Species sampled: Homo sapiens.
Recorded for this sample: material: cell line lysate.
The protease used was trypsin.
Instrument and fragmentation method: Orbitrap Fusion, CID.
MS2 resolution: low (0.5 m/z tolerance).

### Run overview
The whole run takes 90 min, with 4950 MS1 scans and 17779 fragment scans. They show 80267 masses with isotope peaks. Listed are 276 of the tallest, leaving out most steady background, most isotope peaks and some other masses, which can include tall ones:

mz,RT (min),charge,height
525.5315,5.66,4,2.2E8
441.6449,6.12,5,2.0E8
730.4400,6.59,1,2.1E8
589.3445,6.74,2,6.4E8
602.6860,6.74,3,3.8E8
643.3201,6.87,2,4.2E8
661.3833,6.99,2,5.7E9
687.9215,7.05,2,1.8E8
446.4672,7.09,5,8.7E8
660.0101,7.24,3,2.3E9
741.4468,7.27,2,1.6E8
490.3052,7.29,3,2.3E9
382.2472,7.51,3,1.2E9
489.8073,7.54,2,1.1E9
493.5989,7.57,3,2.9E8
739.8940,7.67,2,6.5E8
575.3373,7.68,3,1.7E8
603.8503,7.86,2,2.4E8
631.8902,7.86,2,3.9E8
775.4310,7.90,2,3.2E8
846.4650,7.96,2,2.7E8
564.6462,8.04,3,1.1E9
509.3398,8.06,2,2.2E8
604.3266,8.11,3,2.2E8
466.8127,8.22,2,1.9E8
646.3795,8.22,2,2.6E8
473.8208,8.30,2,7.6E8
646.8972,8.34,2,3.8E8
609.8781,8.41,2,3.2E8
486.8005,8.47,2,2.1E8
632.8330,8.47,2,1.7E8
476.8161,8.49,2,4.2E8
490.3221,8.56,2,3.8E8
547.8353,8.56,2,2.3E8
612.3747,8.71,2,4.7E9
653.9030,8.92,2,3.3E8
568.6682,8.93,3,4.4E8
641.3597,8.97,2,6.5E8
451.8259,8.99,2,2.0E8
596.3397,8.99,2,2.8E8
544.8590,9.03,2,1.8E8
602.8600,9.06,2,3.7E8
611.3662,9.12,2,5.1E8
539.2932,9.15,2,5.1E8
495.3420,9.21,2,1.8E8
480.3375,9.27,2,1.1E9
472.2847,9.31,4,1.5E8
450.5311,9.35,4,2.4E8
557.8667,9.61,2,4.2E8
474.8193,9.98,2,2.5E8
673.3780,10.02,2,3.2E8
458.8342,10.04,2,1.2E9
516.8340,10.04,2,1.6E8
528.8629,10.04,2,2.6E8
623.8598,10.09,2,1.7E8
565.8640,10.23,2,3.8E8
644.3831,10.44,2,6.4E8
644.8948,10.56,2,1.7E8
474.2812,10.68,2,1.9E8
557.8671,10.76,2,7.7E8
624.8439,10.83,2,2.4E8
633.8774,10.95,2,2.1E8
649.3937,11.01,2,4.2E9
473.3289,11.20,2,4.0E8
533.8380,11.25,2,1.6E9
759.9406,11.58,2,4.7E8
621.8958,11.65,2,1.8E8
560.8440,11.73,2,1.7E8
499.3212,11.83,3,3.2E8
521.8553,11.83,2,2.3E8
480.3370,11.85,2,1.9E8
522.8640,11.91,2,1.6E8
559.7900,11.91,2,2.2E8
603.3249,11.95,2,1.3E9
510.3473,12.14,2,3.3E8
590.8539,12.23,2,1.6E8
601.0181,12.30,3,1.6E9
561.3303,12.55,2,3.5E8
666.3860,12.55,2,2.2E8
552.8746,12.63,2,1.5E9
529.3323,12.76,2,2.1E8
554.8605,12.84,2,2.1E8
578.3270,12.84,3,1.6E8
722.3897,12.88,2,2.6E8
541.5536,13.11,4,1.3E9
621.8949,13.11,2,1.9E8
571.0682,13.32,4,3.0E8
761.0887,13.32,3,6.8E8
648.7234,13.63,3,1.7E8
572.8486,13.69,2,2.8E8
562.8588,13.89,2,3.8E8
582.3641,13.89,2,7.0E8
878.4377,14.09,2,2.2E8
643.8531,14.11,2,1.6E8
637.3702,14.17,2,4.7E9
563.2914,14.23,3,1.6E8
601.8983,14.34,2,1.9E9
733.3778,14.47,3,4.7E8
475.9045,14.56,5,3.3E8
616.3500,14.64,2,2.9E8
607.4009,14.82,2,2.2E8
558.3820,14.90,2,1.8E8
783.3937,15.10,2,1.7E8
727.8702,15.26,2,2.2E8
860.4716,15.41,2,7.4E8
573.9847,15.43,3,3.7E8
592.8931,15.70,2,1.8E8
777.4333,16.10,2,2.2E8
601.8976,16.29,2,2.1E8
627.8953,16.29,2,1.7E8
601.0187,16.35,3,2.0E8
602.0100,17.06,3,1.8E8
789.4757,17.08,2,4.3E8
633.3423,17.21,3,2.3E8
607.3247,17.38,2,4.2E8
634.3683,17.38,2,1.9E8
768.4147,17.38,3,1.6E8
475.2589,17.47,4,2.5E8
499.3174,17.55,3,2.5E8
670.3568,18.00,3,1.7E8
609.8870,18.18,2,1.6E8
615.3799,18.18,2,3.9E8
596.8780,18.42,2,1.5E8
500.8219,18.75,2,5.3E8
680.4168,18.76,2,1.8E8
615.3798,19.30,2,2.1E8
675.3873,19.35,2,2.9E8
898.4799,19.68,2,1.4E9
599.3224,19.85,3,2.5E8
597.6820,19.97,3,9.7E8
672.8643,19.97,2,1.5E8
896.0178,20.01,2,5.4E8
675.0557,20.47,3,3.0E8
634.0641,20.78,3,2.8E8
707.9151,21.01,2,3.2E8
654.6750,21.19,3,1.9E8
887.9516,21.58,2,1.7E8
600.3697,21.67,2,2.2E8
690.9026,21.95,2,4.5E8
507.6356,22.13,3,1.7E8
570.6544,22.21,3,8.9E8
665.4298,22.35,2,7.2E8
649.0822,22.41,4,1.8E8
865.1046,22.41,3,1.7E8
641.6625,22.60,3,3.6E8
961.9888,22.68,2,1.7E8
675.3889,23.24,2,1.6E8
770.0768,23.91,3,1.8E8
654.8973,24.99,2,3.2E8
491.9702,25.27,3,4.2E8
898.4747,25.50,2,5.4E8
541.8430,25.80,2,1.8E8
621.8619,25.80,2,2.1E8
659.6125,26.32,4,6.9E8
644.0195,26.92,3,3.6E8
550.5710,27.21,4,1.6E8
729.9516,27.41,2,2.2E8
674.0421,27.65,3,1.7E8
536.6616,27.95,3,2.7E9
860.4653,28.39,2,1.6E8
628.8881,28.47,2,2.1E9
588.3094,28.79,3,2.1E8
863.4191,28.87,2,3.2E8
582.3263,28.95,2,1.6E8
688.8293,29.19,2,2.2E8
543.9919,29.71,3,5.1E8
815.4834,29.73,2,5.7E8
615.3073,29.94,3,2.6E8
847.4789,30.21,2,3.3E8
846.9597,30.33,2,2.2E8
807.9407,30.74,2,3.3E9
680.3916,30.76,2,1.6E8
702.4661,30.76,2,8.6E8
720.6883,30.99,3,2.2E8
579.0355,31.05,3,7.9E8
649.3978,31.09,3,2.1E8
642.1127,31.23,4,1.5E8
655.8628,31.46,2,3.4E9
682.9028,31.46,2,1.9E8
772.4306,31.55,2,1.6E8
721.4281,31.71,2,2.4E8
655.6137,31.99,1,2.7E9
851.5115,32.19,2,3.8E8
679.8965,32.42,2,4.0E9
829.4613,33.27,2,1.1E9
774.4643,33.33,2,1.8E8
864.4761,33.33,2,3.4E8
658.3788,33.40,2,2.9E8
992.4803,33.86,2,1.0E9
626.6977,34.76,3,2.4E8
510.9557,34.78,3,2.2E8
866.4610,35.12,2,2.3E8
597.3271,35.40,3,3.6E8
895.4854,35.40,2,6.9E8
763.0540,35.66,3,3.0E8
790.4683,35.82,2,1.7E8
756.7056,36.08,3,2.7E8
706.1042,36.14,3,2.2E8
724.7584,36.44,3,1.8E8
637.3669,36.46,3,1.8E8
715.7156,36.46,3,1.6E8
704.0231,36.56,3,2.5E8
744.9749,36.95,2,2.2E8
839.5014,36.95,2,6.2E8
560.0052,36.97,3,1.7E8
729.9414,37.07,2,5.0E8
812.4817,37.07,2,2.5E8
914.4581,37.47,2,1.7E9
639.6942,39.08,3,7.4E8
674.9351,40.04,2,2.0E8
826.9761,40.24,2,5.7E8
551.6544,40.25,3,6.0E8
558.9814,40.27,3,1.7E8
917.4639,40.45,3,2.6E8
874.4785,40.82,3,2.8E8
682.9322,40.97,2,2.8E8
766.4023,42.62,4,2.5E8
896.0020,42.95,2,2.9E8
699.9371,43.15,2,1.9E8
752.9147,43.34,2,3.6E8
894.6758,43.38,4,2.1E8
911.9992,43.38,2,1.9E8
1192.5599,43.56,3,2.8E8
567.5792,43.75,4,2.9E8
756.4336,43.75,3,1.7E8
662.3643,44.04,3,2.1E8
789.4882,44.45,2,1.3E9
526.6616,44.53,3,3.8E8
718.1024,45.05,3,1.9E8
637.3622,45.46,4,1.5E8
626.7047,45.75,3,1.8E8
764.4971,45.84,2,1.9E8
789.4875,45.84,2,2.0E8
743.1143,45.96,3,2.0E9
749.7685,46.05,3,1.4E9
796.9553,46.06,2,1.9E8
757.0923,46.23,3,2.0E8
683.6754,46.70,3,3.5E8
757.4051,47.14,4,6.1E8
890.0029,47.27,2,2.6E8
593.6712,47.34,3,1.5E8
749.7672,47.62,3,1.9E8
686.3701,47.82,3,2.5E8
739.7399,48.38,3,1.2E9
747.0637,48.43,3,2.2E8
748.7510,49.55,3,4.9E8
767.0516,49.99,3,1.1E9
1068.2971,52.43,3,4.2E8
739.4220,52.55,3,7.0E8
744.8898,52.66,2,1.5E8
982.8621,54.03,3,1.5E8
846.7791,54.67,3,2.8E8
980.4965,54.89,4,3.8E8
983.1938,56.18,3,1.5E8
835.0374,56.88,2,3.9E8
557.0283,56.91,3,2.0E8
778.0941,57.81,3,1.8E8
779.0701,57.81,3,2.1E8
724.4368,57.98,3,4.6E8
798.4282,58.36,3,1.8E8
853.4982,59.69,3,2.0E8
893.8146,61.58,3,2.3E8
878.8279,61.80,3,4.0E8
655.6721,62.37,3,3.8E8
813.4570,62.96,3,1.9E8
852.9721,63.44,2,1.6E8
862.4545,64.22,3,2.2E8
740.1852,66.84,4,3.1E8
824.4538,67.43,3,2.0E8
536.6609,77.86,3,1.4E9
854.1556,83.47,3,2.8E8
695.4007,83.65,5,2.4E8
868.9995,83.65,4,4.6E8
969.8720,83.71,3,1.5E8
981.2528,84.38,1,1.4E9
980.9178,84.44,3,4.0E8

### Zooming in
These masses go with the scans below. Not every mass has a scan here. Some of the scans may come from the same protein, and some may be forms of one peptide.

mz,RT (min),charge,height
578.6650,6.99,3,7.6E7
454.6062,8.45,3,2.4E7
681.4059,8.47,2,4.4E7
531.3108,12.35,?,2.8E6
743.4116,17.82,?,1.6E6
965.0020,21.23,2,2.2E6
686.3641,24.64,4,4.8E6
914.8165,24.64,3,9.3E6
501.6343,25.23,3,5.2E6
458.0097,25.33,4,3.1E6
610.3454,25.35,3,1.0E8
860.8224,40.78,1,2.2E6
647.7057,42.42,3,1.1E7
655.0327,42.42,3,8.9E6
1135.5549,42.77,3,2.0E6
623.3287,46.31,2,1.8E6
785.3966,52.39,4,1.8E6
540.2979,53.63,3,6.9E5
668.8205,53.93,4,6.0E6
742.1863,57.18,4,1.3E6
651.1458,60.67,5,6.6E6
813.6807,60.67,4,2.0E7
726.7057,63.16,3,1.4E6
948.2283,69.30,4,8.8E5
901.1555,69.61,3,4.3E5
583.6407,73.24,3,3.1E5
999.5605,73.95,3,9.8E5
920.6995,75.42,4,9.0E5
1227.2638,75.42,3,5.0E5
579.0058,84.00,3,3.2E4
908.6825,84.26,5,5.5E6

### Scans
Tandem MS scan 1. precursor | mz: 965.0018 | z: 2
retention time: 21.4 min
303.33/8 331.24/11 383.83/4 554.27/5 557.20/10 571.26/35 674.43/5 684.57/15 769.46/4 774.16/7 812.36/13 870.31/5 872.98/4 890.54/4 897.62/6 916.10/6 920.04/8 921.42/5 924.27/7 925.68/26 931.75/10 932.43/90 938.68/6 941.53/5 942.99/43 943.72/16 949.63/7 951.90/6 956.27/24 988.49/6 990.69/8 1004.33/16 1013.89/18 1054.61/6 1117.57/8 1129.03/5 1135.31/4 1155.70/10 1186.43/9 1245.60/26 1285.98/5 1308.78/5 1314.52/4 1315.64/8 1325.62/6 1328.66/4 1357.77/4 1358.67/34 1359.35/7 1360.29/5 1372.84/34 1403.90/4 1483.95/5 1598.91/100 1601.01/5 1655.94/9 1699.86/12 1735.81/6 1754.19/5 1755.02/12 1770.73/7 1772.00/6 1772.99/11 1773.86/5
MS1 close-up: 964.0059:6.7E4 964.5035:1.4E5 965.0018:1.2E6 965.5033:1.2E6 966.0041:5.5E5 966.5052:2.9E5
Possible peptides: {"[+229.1629]-TPEGC[+57.0215]TEIQLPAEVR": 0.99}
Source protein: E3 ubiquitin-protein ligase E3D (UBE3D, Q7Z6J8)
Ions assigned: y5 at 571.26, y6 at 684.57, y7 at 812.36, y8 at 925.68, y9 at 1054.61, y10 at 1155.70, y11 at 1315.64, y12 at 1372.84, y14 at 1598.91, b1 at 331.24, b3 at 557.20, b7 at 1004.33, b8 at 1117.57, b9 at 1245.60, b10 at 1358.67, b13 at 1655.94, b14 at 1755.02, y5-NH3 at 554.27, y13-H2O at 1483.95, a1 at 303.33, precursor-H2O++ at 956.27

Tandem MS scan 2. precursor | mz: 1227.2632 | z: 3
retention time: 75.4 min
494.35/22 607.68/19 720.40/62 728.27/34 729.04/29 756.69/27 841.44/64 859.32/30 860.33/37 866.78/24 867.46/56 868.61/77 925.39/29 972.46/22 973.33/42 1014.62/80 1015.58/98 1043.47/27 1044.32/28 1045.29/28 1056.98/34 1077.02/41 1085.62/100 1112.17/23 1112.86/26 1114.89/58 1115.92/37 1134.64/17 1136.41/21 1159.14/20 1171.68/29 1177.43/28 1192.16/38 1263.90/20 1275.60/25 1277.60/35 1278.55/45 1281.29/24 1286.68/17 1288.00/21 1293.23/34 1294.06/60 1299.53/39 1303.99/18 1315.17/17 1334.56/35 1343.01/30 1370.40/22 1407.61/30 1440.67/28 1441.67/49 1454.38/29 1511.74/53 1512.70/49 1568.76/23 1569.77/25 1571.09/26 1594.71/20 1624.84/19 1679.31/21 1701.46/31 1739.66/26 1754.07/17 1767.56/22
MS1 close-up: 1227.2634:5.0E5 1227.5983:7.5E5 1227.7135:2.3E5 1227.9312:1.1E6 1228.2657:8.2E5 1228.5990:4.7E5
Possible peptides: {"[+229.1629]-TYLLFFPNDEVMNQNLAYYAAMLGEEHTR": 0.99}
Source protein: Prolyl 3-hydroxylase 1 (P3H1, Q32P28)
Ions assigned: y6 at 728.27, y7 at 841.44, y8 at 972.46, y9 at 1043.47, y11 at 1277.60, y12 at 1440.67, y13 at 1511.74, y14 at 1624.84, y18++ at 1056.98, y24++ at 1407.61, b2 at 494.35, b4 at 720.40, b5 at 867.46, b6 at 1014.62, b11 at 1568.76, b25++ at 1569.77, y13 13C at 1512.70

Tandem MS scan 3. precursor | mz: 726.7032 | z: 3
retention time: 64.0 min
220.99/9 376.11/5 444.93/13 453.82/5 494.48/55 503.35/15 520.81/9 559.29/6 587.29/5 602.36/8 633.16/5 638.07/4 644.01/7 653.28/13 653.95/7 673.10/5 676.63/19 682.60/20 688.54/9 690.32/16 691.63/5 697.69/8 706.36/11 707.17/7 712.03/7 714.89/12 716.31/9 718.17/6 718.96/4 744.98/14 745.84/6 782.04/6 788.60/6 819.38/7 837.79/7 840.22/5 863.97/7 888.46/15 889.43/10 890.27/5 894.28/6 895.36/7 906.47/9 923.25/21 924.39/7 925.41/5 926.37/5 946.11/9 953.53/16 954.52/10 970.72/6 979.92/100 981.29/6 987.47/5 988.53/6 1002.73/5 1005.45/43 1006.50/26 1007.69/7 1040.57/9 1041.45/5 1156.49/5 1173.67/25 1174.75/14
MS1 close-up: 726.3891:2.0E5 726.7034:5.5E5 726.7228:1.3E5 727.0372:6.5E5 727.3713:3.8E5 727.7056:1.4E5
Possible peptides: {"[+229.1629]-DDVFLSVPC[+57.0215]ILGQNGISD": 0.90}
Source protein: L-lactate dehydrogenase A chain (LDHA, P00338)
Ions assigned: y2 at 220.99, y6 at 633.16, y7 at 690.32, y11 at 1173.67, b3 at 559.29, b4 at 706.36, b5 at 819.38, b6 at 906.47, b7 at 1005.45, b7++ at 503.35, b10++ at 688.54, b11++ at 744.98, b15++ at 923.25, b16++ at 979.92, y11-NH3 at 1156.49, b6-H2O at 888.46, b7-H2O at 987.47, b6-H2O 13C at 889.43, b7 13C at 1006.50, y11 13C at 1174.75

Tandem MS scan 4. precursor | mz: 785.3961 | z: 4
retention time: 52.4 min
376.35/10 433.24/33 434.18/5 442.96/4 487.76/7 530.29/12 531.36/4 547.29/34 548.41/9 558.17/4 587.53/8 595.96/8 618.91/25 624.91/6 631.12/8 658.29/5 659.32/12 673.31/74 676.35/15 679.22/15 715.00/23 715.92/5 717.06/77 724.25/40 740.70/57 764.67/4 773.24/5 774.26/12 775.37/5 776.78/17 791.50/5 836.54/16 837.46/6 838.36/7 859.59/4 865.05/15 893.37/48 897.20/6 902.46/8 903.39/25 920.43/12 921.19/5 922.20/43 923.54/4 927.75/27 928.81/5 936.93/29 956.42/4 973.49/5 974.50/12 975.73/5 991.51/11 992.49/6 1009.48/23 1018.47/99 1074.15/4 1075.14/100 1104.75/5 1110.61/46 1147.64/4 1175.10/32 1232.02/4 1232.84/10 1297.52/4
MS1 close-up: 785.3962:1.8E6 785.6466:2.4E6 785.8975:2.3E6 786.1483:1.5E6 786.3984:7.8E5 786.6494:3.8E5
Possible peptides: {"[+229.1629]-YYFYHGLSWPQLSYIAEDENGK[+229.1629]": 0.99}
Source protein: N-alpha-acetyltransferase 10 (NAA10, P41227)
Ions assigned: y1 at 376.35, y2 at 433.24, y3 at 547.29, y4 at 676.35, y5 at 791.50, y6 at 920.43, y7 at 991.51, b8++ at 631.12, b9++ at 724.25, b11++ at 836.54, b12++ at 893.37, b13++ at 936.93, b14++ at 1018.47, b18++ at 1232.02, y3-NH3 at 530.29, y4-H2O at 658.29, y4-NH3 at 659.32, y5-NH3 at 774.26, y6-H2O at 902.46, y6-NH3 at 903.39, y7-H2O at 973.49, y7-NH3 or y15-H2O++ at 974.50, b14-NH3++ or b14-H2O++ at 1009.48, y2 13C at 434.18, y3-NH3 13C at 531.36, y3 13C at 548.41, y5-NH3 13C at 775.37, y7 13C at 992.49

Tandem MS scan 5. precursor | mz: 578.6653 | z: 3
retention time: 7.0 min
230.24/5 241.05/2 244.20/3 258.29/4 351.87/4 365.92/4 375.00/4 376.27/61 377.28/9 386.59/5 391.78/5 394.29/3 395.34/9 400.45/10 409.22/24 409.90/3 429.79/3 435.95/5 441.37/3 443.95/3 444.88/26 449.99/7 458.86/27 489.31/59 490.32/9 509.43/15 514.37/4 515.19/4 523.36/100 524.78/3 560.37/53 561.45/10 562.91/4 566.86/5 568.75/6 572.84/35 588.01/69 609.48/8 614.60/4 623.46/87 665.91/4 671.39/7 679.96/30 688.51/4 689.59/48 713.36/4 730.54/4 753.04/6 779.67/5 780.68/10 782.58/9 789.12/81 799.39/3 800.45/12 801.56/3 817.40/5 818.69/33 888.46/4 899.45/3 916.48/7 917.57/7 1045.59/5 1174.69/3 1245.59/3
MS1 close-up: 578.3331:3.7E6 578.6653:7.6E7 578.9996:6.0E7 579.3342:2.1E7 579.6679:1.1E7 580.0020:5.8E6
Possible peptides: {"[+229.1629]-RESQSVEEALK[+229.1629]": 0.99}
Source protein: GMP synthase [glutamine-hydrolyzing] (GMPS, P49915)
Ions assigned: y1 at 376.27, y2 at 489.31, y3 at 560.37, y4 at 689.59, y8++ at 566.86, b2++ at 258.29, b4 at 730.54, b5 at 817.40, b5++ at 409.22, b6 at 916.48, b6++ at 458.86, b7 at 1045.59, b7++ at 523.36, b8 at 1174.69, b8++ at 588.01, b9 at 1245.59, b9++ at 623.46, b10++ at 679.96, b4-NH3 at 713.36, b5-H2O at 799.39, b5-H2O++ at 400.45, y5-H2O or b5-NH3 at 800.45, precursor-H2O+++ at 572.84, y1 13C at 377.28, y2 13C at 490.32, y3 13C at 561.45

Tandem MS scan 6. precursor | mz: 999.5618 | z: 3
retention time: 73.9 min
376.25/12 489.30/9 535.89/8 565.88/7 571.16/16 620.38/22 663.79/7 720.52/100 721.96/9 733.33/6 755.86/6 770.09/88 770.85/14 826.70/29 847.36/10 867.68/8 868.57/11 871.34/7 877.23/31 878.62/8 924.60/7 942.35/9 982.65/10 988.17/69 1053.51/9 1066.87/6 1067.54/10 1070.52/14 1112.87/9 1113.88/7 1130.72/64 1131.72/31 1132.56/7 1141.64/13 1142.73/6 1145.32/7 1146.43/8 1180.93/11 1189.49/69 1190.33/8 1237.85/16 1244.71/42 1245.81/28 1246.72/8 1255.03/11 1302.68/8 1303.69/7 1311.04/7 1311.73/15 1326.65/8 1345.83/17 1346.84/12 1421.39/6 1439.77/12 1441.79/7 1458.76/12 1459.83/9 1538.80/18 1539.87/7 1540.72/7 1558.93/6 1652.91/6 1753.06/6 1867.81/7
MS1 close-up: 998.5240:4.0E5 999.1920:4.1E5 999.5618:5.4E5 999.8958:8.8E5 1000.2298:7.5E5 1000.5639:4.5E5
Possible peptides: {"[+229.1629]-GGLELGDAGAAGQLVLTNPWNIMIK[+229.1629]": 0.99}
Source protein: Deoxynucleotidyltransferase terminal-interacting protein 1 (DNTTIP1, Q9H147)
Ions assigned: y1 at 376.25, y2 at 489.30, y3 at 620.38, y4 at 733.33, y7 at 1130.72, y7++ at 565.88, y8 at 1244.71, y9 at 1345.83, y10 at 1458.76, b7 at 871.34, b10 at 1070.52, b10++ at 535.89, b11 at 1141.64, b13 at 1326.65, b13++ at 663.79, b14 at 1439.77, b14++ at 720.52, b15 at 1538.80, b15++ at 770.09, b16++ at 826.70, b17 at 1753.06, b17++ at 877.23, b19++ at 982.65, b22++ at 1189.49, b23++ at 1255.03, y10-NH3 at 1441.79, y12-H2O at 1652.91, b8-H2O at 924.60, b10-NH3 at 1053.51, b24-H2O++ or b24-NH3++ at 1302.68, y7 13C at 1131.72, b11 13C at 1142.73, y8 13C at 1245.81, y9 13C at 1346.84, y10 13C at 1459.83

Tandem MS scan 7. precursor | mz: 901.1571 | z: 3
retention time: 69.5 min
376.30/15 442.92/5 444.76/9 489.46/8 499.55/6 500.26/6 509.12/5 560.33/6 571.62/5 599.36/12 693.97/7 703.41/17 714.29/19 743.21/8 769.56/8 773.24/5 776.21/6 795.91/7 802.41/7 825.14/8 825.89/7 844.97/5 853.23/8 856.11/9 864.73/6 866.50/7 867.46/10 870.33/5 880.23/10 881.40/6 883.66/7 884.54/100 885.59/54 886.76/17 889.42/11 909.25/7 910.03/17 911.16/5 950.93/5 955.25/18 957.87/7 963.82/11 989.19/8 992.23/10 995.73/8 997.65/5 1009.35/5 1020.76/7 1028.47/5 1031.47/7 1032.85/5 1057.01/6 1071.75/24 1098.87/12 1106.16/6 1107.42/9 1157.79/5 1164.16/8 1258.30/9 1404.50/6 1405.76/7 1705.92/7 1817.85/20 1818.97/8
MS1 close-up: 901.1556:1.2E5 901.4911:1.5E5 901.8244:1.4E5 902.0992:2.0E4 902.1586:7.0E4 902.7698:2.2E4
Possible peptides: {"[+229.1629]-GNVVDWQNDFWNIPNLALK[+229.1629]": 0.99}
Source protein: Adhesion G-protein coupled receptor G6 (ADGRG6, Q86SQ4)
Ions assigned: y1 at 376.30, y2 at 489.46, y3 at 560.33, y6 at 884.54, y6++ at 442.92, y7 at 997.65, y7++ at 499.55, b3 at 500.26, b4 at 599.36, b5 at 714.29, b7 at 1028.47, b10 at 1404.50, b11++ at 795.91, b12++ at 853.23, b13 at 1817.85, b14++ at 957.87, b16++ at 1071.75, b17++ at 1107.42, y5-H2O at 769.56, y6-H2O at 866.50, y6-NH3 at 867.46, b10-H2O++ at 693.97, y6 13C at 885.59, b13 13C at 1818.97

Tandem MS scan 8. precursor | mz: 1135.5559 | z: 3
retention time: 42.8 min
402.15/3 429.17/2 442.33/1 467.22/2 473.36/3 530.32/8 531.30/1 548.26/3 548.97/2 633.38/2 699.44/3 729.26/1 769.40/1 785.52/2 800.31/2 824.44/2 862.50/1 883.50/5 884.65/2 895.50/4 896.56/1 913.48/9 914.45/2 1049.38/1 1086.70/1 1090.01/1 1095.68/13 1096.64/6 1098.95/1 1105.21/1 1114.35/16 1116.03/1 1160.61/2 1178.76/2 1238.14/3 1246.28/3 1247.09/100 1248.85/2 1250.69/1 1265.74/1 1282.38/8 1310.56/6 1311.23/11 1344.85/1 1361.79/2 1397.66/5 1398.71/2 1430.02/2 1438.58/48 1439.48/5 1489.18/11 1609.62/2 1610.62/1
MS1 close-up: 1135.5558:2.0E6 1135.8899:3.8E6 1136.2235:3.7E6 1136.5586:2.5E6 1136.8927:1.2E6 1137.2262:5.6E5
Possible peptides: {"[+42.0106]-AALMTPGTGAPPAPGDFSGEGSQGLPDPSPEPK[+229.1629]": 0.90}
Source protein: Thymidine phosphorylase (TYMP, P19971)
Ions assigned: y2 at 473.36, y4 at 699.44, y6 at 883.50, y8 at 1095.68, y8++ at 548.26, y10 at 1265.74, y20++ at 1114.35, y23++ at 1247.09, y24++ at 1282.38, y28++ at 1438.58, y29++ at 1489.18, b4 at 429.17, b5 at 530.32, b8 at 785.52, b10 at 913.48, b13 at 1178.76, b9-H2O at 824.44, b10-H2O at 895.50, b5 13C at 531.30, y6 13C at 884.65, b10-H2O 13C at 896.56, b10 13C at 914.45, y8 13C at 1096.64

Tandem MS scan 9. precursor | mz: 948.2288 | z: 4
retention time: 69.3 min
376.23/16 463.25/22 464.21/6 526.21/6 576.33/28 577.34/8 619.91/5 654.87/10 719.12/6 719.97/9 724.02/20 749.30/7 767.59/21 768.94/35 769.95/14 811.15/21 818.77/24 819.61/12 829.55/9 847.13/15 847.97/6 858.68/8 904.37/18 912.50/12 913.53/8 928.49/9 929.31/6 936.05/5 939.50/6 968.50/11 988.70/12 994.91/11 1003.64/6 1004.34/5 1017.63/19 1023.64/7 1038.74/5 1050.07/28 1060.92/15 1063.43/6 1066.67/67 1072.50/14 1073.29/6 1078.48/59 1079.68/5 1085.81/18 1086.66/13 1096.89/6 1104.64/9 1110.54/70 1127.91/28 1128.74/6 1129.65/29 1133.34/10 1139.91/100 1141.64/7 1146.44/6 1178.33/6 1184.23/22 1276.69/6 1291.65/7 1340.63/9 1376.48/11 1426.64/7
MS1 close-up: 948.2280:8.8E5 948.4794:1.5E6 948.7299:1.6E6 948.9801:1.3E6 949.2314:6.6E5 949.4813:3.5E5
Possible peptides: {"[+229.1629]-EPPPVYPDLAEVVGYQWSSPSEATESFLSK[+229.1629] + a sodium ion in place of a proton (+21.982 Da) (site open)": 0.40}
Source protein: Acyl-coenzyme A diphosphatase NUDT19 (NUDT19, A8MXV4), if the peptide is right
Ions assigned: y1 at 376.23, y2 at 463.25, y3 at 576.33, y6 at 939.50, y11++ at 724.02, y12++ at 767.59, y13++ at 811.15, y17++ at 1078.48, y18++ at 1127.91, b5 at 749.30, b6 at 912.50, b12++ at 768.94, b14++ at 847.13, b15++ at 928.49, b17++ at 1085.81, b22++ at 1340.63, y7-NH3 at 1023.64, y2 13C at 464.21, y3 13C at 577.34, b6 13C at 913.53

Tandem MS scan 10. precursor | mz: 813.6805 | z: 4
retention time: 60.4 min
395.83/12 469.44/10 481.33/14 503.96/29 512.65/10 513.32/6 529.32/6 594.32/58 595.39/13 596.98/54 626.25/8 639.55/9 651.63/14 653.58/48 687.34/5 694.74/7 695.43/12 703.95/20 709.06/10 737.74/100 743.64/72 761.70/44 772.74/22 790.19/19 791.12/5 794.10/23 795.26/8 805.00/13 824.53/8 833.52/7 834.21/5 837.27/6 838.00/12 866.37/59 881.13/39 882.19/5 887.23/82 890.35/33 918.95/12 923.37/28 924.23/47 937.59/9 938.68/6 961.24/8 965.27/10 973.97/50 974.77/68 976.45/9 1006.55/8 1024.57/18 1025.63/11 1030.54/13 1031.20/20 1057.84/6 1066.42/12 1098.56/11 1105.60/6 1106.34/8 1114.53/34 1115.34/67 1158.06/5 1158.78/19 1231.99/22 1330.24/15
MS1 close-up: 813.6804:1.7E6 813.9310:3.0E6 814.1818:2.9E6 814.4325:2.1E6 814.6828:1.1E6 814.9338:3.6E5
Possible peptides: {"[+229.1629]-NHIPVFSPALTDGSLGDMIFFHSYK[+229.1629]": 0.99}
Source protein: Deoxyhypusine synthase (DHPS, P49366)
Ions assigned: y3 at 626.25, y6++ at 529.32, y8++ at 651.63, y9++ at 709.06, y11++ at 794.10, y12++ at 837.27, y13++ at 866.37, y14++ at 923.37, y15++ at 973.97, y16++ at 1030.54, y16+++ at 687.34, y17++ at 1066.42, y18++ at 1114.53, y18+++ at 743.64, y19++ at 1158.06, y19+++ at 772.74, y20++ at 1231.99, y22+++ at 887.23, b2 at 481.33, b3 at 594.32, b5++ at 395.83, b6 at 937.59, b6++ at 469.44, b7 at 1024.57, b9++ at 596.98, b10++ at 653.58, b11++ at 703.95, b12++ at 761.70, b13++ at 790.19, b14++ at 833.52, b15++ at 890.35, b17++ at 976.45, b19++ at 1098.56, y18-H2O++ at 1105.60, b7-H2O at 1006.55, b14-H2O++ at 824.53, b3 13C at 595.39, b6 13C at 938.68, b7 13C at 1025.63

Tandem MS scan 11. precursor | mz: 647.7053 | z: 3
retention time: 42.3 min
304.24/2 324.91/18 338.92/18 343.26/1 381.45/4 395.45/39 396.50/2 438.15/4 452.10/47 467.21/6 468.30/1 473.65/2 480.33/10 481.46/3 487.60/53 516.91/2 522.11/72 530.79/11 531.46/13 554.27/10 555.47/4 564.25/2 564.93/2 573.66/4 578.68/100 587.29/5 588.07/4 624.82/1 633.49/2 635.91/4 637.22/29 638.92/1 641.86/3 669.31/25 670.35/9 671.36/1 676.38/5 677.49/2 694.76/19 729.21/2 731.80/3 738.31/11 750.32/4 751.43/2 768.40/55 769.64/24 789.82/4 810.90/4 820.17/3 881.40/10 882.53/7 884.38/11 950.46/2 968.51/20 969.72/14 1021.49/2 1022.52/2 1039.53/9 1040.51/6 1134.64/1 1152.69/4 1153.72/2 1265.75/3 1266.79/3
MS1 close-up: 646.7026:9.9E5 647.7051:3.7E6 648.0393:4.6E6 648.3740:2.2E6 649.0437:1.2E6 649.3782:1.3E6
Possible peptides: {"[+229.1629]-LHPVILASIVDSYER": 0.99}
Source protein: Eukaryotic translation initiation factor 3 subunit F (EIF3F, O00303)
Ions assigned: y2 at 304.24, y3 at 467.21, y4 at 554.27, y5 at 669.31, y6 at 768.40, y7 at 881.40, y8 at 968.51, y9 at 1039.53, y10 at 1152.69, y11 at 1265.75, b1 at 343.26, b2 at 480.33, b4 at 676.38, b4++ at 338.92, b5++ at 395.45, b6++ at 452.10, b7++ at 487.60, b8++ at 530.79, b9++ at 587.29, b10++ at 637.22, b11++ at 694.76, b12++ at 738.31, b14++ at 884.38, y6-H2O at 750.32, b8-H2O++ at 522.11, b9-H2O++ at 578.68, precursor-H2O+++ at 641.86, y3 13C at 468.30, b2 13C at 481.46, y4 13C at 555.47, y5 13C at 670.35, b4 13C at 677.49, y7 13C at 882.53, y9 13C at 1040.51, y10 13C at 1153.72, y11 13C at 1266.79

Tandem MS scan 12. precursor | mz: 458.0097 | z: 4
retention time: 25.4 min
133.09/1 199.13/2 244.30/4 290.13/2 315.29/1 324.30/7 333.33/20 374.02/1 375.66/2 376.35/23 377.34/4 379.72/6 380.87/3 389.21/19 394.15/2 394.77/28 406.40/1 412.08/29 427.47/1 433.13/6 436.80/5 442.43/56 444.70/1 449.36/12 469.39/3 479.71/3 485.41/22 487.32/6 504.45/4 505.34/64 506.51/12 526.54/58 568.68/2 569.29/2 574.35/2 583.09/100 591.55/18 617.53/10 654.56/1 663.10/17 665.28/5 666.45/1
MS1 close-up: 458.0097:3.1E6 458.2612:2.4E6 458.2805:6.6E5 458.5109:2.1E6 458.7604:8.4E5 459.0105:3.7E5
Possible peptides: {"[+229.1629]-MLNHVLNIC[+57.0215]EK[+229.1629]": 0.95}
Source protein: N-alpha-acetyltransferase 50 (NAA50, Q9GZZ1)
Ions assigned: y1 at 376.35, y2 at 505.34, y3 at 665.28, b6++ at 469.39, b7++ at 526.54, b8++ at 583.09, b9++ at 663.10, y2-H2O at 487.32, a1 or y3++ at 333.33, y1 13C at 377.34, y2 13C at 506.51, y3 13C at 666.45

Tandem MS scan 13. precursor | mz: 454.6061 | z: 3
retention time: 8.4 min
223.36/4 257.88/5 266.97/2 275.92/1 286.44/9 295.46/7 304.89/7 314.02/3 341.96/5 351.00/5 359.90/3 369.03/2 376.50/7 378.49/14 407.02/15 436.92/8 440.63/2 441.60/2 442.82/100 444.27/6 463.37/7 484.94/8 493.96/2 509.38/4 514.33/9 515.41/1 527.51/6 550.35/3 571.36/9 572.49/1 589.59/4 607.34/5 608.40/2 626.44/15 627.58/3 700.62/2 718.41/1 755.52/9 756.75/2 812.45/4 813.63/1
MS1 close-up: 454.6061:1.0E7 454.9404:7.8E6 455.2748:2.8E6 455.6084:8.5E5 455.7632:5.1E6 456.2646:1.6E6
Possible peptides: {"[+229.1629]-PISVEGSSK[+229.1629]": 0.99}
Source protein: Calcyclin-binding protein (CACYBP, Q9HB71)
Ions assigned: y1 at 376.50, y2 at 463.37, y3 at 550.35, y4 at 607.34, b3 at 527.51, b4 at 626.44, b5 at 755.52, b5++ at 378.49, b6 at 812.45, b6++ at 407.02, b8++ at 493.96, y4 13C at 608.40, b4 13C at 627.58, b6 13C at 813.63

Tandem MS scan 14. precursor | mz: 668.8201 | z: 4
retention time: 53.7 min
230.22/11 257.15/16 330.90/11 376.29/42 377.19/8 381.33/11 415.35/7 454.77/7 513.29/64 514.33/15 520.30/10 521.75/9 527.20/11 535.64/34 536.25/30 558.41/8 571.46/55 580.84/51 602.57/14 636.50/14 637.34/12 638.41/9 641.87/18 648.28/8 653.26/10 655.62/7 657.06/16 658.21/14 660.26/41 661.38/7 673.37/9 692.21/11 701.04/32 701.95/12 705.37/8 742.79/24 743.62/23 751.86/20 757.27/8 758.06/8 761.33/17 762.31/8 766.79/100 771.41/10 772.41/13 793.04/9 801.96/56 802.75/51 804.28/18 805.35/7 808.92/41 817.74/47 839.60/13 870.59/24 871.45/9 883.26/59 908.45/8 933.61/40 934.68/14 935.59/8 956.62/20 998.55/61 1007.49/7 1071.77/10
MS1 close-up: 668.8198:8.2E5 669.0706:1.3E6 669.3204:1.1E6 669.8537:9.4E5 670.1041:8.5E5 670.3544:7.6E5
Possible peptides: {"[+229.1629]-MPSQMEHAMETMMFTFHK[+229.1629]": 0.99}
Source protein: Protein S100-A10 (S100A10, P60903)
Ions assigned: y1 at 376.29, y2 at 513.29, y2++ at 257.15, y3 at 660.26, y3++ at 330.90, y4 at 761.33, y4++ at 381.33, y5 at 908.45, y5++ at 454.77, y6++ at 520.30, y9++ at 701.04, y10++ at 766.79, y11++ at 801.96, y12++ at 870.59, y12+++ at 580.84, y17+++ at 771.41, b4 at 673.37, b5 at 804.28, b6 at 933.61, b7++ at 535.64, b8++ at 571.46, b11++ at 751.86, b12++ at 817.74, b13++ at 883.26, b14++ at 956.62, b3-H2O at 527.20, b11-H2O++ at 742.79, y8++ or b9++ at 636.50, y1 13C at 377.19, y2 13C at 514.33, y3 13C at 661.38, y4 13C at 762.31, b5 13C at 805.35, b6 13C at 934.68

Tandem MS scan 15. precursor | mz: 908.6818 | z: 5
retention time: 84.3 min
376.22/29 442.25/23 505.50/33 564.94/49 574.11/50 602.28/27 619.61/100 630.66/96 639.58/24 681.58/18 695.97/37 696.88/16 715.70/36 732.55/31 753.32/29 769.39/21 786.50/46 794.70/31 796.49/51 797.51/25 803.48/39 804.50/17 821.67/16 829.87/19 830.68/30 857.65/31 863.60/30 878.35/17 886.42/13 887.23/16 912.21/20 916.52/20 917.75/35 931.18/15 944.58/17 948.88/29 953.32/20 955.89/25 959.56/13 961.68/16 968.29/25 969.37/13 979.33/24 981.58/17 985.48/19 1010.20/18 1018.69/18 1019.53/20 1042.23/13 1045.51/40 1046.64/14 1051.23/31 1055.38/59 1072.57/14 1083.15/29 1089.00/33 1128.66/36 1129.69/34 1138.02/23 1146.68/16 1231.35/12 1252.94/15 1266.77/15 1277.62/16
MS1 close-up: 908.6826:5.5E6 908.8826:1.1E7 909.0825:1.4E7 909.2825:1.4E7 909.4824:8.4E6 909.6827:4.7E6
Possible peptides: {"[+229.1629]-IVPDDFETMLNSNINDLLMVTYLANLTQSQIALNEK[+229.1629]": 0.90}
Source protein: Eukaryotic translation initiation factor 3 subunit F (EIF3F, O00303)
Ions assigned: y1 at 376.22, y2 at 505.50, y3 at 619.61, y4 at 732.55, y5 at 803.48, y9++ at 630.66, y12++ at 794.70, y15++ at 968.29, y16++ at 1018.69, b2 at 442.25, b5 at 769.39, b7 at 1045.51, b8 at 1146.68, b9 at 1277.62, b18++ at 1138.02, b20++ at 1252.94, b6 or y6 at 916.52, b18-H2O++ or b8-H2O at 1128.66, y5 13C at 804.50, b7 13C at 1046.64

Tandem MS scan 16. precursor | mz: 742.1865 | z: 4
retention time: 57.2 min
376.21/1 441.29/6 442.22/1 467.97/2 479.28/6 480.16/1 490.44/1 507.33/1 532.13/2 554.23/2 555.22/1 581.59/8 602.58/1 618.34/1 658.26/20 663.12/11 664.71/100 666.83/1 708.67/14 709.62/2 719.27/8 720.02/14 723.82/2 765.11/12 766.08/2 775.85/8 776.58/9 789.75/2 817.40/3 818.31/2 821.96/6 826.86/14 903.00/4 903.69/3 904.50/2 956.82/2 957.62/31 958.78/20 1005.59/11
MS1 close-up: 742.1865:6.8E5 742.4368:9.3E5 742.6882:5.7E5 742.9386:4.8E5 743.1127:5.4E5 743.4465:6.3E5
Possible peptides: {"[+229.1629]-ELFDTVQVYIITK[+229.1629]PELQNK[+229.1629]": 0.99}
Source protein: GATOR1 complex protein NPRL2 (NPRL2, Q8WTW4)
Ions assigned: y6 at 957.62, y6++ at 479.28, y7++ at 658.26, y8++ at 708.67, y9++ at 765.11, y10++ at 821.96, y11++ at 903.00, b8++ at 581.59, b9++ at 663.12, b10++ at 719.27, b11++ at 775.85, y6 13C at 958.78

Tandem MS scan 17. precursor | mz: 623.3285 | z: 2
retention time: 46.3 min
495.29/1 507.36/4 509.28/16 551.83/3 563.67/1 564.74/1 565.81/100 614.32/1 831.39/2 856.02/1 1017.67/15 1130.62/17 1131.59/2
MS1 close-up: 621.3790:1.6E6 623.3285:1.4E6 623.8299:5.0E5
Possible peptides: {"[+229.1629]-C[+57.0215]LNVDWIP": 0.95}
Source protein: Prolyl endopeptidase (PREP, P48147)
Ions assigned: b5 at 831.39, b6 at 1017.67, b7 at 1130.62, b7 13C at 1131.59

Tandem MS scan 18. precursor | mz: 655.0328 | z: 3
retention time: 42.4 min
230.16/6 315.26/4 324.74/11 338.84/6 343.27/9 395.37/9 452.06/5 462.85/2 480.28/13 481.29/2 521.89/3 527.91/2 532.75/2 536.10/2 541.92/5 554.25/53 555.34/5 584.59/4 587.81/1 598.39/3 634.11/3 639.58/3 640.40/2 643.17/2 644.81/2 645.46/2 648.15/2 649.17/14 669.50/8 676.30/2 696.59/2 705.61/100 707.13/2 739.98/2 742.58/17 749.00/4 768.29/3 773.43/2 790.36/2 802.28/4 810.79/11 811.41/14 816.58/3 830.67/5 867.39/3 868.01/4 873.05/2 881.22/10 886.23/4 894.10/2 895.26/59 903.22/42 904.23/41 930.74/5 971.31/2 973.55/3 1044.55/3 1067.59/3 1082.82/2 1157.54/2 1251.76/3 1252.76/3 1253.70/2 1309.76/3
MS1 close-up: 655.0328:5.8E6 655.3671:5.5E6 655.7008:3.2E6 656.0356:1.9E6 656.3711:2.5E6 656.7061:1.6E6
Possible peptides: unidentified

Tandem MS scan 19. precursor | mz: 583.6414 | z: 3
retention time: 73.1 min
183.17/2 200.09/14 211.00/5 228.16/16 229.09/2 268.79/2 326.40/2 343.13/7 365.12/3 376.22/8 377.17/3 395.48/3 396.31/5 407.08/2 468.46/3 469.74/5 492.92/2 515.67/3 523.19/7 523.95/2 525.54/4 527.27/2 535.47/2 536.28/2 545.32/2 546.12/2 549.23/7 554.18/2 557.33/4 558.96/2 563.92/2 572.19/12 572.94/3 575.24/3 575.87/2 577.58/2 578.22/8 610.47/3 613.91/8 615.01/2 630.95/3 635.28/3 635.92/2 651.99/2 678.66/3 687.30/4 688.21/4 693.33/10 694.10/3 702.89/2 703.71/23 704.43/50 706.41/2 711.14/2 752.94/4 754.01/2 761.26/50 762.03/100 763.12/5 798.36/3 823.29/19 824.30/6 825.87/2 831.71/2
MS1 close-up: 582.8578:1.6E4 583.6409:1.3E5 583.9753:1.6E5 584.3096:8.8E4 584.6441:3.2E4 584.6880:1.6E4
Possible peptides: none found

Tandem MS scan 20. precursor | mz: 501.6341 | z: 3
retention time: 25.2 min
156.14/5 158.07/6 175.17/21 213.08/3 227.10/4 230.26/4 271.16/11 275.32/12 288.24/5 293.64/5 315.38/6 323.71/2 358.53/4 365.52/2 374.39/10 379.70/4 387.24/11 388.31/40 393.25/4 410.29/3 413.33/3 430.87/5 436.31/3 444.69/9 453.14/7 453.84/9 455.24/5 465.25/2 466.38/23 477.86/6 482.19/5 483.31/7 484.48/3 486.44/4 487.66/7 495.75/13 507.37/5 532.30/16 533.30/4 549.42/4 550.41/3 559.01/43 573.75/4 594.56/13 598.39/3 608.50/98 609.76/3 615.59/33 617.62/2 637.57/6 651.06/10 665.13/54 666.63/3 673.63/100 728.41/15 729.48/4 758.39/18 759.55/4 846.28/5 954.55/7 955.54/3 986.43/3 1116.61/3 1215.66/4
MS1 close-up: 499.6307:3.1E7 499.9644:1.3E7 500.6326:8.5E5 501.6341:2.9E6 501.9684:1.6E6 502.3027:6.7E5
Possible peptides: {"[+229.1629]-YRPELDLVLR": 0.99}
Source protein: ATP-binding cassette sub-family C member 2 (ABCC2, Q92887)
Ions assigned: y1 at 175.17, y2 at 288.24, y3 at 387.24, y6 at 728.41, y8 at 954.55, y8++ at 477.86, b1 at 393.25, b2 at 549.42, b2++ at 275.32, b3++ at 323.71, b4++ at 388.31, b5++ at 444.69, b7 at 1116.61, b7++ at 559.01, b8 at 1215.66, b8++ at 608.50, b9++ at 665.13, y1-NH3 at 158.07, y2-NH3 at 271.16, y4-NH3 at 483.31, y5-NH3 at 598.39, b2-NH3 at 532.30, b4-NH3 at 758.39, precursor-H2O+++ at 495.75, y4-NH3 13C at 484.48, b2-NH3 13C at 533.30, y6 13C at 729.48, b4-NH3 13C at 759.55, y8 13C at 955.54

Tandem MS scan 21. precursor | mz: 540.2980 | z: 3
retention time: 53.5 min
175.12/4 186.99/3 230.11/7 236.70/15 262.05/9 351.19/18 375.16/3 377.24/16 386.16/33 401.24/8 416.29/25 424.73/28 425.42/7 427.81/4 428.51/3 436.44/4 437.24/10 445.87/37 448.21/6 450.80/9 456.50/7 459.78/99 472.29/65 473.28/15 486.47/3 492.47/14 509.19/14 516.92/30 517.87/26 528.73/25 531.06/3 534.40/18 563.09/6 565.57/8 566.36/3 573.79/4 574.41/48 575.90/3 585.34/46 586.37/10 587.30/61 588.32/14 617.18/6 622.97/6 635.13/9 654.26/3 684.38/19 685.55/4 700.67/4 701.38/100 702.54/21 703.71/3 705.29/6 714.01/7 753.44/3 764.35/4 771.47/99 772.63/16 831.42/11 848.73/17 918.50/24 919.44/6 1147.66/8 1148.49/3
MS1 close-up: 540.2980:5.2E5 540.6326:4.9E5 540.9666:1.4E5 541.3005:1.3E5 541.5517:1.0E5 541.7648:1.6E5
Possible peptides: {"[+229.1629]-LLEWFNDPSLR": 0.99}
Source protein: Rap guanine nucleotide exchange factor 2 (RAPGEF2, Q9Y4G8)
Ions assigned: y1 at 175.12, y3 at 375.16, y4 at 472.29, y4++ at 236.70, y5 at 587.30, y6 at 701.38, y6++ at 351.19, y7++ at 424.73, b3 at 585.34, b4 at 771.47, b5 at 918.50, b5++ at 459.78, b6++ at 516.92, b7 at 1147.66, b7++ at 574.41, b8++ at 622.97, y6-NH3 at 684.38, y7-NH3 at 831.42, b4-H2O at 753.44, b5-H2O++ at 450.80, b10-H2O++ at 714.01, precursor-H2O+++ at 534.40, y4 13C at 473.28, b3 13C at 586.37, y5 13C at 588.32, y6-NH3 13C at 685.55, y6 13C at 702.54, b4 13C at 772.63, b5 13C at 919.44, b7 13C at 1148.49

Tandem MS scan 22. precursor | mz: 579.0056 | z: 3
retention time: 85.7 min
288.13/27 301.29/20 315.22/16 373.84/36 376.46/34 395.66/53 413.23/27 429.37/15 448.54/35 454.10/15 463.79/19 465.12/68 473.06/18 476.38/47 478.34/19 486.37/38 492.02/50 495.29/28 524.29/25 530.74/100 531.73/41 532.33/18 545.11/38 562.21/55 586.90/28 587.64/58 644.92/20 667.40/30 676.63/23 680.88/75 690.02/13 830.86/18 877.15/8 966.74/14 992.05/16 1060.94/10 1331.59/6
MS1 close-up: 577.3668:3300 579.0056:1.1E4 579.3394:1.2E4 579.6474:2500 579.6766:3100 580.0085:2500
Possible peptides: no peptide assigned

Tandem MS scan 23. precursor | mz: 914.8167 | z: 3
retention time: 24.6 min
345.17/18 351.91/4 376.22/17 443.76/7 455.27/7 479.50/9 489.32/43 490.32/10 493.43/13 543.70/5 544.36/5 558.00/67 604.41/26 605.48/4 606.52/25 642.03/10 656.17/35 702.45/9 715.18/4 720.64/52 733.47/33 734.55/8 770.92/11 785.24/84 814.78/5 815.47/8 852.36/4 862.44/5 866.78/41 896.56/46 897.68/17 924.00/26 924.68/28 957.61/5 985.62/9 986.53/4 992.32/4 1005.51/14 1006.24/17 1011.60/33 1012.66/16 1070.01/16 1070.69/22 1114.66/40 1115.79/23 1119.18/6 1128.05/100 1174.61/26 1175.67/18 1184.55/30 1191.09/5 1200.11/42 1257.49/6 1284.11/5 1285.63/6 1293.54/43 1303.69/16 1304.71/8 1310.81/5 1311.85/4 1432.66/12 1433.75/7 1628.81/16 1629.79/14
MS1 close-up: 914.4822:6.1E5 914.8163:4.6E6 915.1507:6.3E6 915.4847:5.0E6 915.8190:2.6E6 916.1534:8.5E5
Possible peptides: {"[+229.1629]-DK[+229.1629]PSVEPVEEYDYEDLK[+229.1629]": 0.99}
Source protein: HBS1-like protein (HBS1L, Q9Y450)
Ions assigned: y1 at 376.22, y2 at 489.32, y3 at 604.41, y4 at 733.47, y5 at 896.56, y6 at 1011.60, y7 at 1174.61, y8 at 1303.69, y9 at 1432.66, y11 at 1628.81, y11++ at 814.78, y16++ at 1200.11, b1 at 345.17, b2 at 702.45, b2++ at 351.91, b4++ at 443.76, b5 at 985.62, b5++ at 493.43, b6 at 1114.66, b6++ at 558.00, b7++ at 606.52, b8 at 1310.81, b8++ at 656.17, b9++ at 720.64, b10++ at 785.24, b11++ at 866.78, b12++ at 924.00, b13++ at 1005.51, b14++ at 1070.01, b16++ at 1184.55, y8-H2O at 1285.63, a5 at 957.61, y2 13C at 490.32, y3 13C at 605.48, y4 13C at 734.55, y5 13C at 897.68, b5 13C at 986.53, y6 13C at 1012.66, b6 13C at 1115.79, y7 13C at 1175.67, y8 13C at 1304.71, b8 13C at 1311.85, y9 13C at 1433.75, y11 13C at 1629.79

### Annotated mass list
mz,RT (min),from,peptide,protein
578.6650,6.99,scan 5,[+229.1629]-RESQSVEEALK[+229.1629],GMPS
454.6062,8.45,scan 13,[+229.1629]-PISVEGSSK[+229.1629],CACYBP
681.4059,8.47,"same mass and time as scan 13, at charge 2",[+229.1629]-PISVEGSSK[+229.1629],CACYBP
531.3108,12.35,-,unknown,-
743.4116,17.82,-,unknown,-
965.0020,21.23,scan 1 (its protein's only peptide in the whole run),[+229.1629]-TPEGC[+57.0215]TEIQLPAEVR,UBE3D (rests on one peptide)
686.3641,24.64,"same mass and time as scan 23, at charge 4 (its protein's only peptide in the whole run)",[+229.1629]-DK[+229.1629]PSVEPVEEYDYEDLK[+229.1629],HBS1L (rests on one peptide)
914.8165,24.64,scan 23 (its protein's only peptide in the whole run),[+229.1629]-DK[+229.1629]PSVEPVEEYDYEDLK[+229.1629],HBS1L (rests on one peptide)
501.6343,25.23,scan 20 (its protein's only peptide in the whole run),[+229.1629]-YRPELDLVLR,ABCC2 (rests on one peptide)
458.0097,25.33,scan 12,[+229.1629]-MLNHVLNIC[+57.0215]EK[+229.1629],NAA50
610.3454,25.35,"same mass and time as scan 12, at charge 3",[+229.1629]-MLNHVLNIC[+57.0215]EK[+229.1629],NAA50
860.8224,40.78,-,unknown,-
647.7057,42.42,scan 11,[+229.1629]-LHPVILASIVDSYER,EIF3F
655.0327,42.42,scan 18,unknown,-
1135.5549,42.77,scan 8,[+42.0106]-AALMTPGTGAPPAPGDFSGEGSQGLPDPSPEPK[+229.1629],TYMP
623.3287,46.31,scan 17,[+229.1629]-C[+57.0215]LNVDWIP,PREP
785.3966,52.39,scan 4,[+229.1629]-YYFYHGLSWPQLSYIAEDENGK[+229.1629],NAA10
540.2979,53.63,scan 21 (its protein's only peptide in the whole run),[+229.1629]-LLEWFNDPSLR,RAPGEF2 (rests on one peptide)
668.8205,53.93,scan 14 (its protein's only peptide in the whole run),[+229.1629]-MPSQMEHAMETMMFTFHK[+229.1629],S100A10 (rests on one peptide)
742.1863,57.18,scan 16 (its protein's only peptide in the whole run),[+229.1629]-ELFDTVQVYIITK[+229.1629]PELQNK[+229.1629],NPRL2 (rests on one peptide)
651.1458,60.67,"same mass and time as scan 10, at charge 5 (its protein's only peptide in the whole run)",[+229.1629]-NHIPVFSPALTDGSLGDMIFFHSYK[+229.1629],DHPS (rests on one peptide)
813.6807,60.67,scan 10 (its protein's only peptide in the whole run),[+229.1629]-NHIPVFSPALTDGSLGDMIFFHSYK[+229.1629],DHPS (rests on one peptide)
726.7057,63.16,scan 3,[+229.1629]-DDVFLSVPC[+57.0215]ILGQNGISD,LDHA
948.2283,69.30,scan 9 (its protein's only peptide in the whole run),"[+229.1629]-EPPPVYPDLAEVVGYQWSSPSEATESFLSK[+229.1629] plus a sodium ion in place of a proton (+21.982 Da), site not determined (only a guess)","NUDT19, if the peptide is right (rests on one peptide)"
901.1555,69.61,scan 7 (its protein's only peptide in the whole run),[+229.1629]-GNVVDWQNDFWNIPNLALK[+229.1629],ADGRG6 (rests on one peptide)
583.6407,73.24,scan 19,unknown,-
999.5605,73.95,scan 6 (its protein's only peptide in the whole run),[+229.1629]-GGLELGDAGAAGQLVLTNPWNIMIK[+229.1629],DNTTIP1 (rests on one peptide)
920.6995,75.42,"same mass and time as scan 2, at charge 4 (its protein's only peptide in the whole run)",[+229.1629]-TYLLFFPNDEVMNQNLAYYAAMLGEEHTR,P3H1 (rests on one peptide)
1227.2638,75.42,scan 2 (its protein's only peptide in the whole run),[+229.1629]-TYLLFFPNDEVMNQNLAYYAAMLGEEHTR,P3H1 (rests on one peptide)
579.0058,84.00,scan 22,unknown,-
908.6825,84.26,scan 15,[+229.1629]-IVPDDFETMLNSNINDLLMVTYLANLTQSQIALNEK[+229.1629],EIF3F

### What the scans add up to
- Scans 11 and 15: 2 peptides of Eukaryotic translation initiation factor 3 subunit F (EIF3F, O00303). These scans cover residues 94-108 and 318-353 of its 357 residues.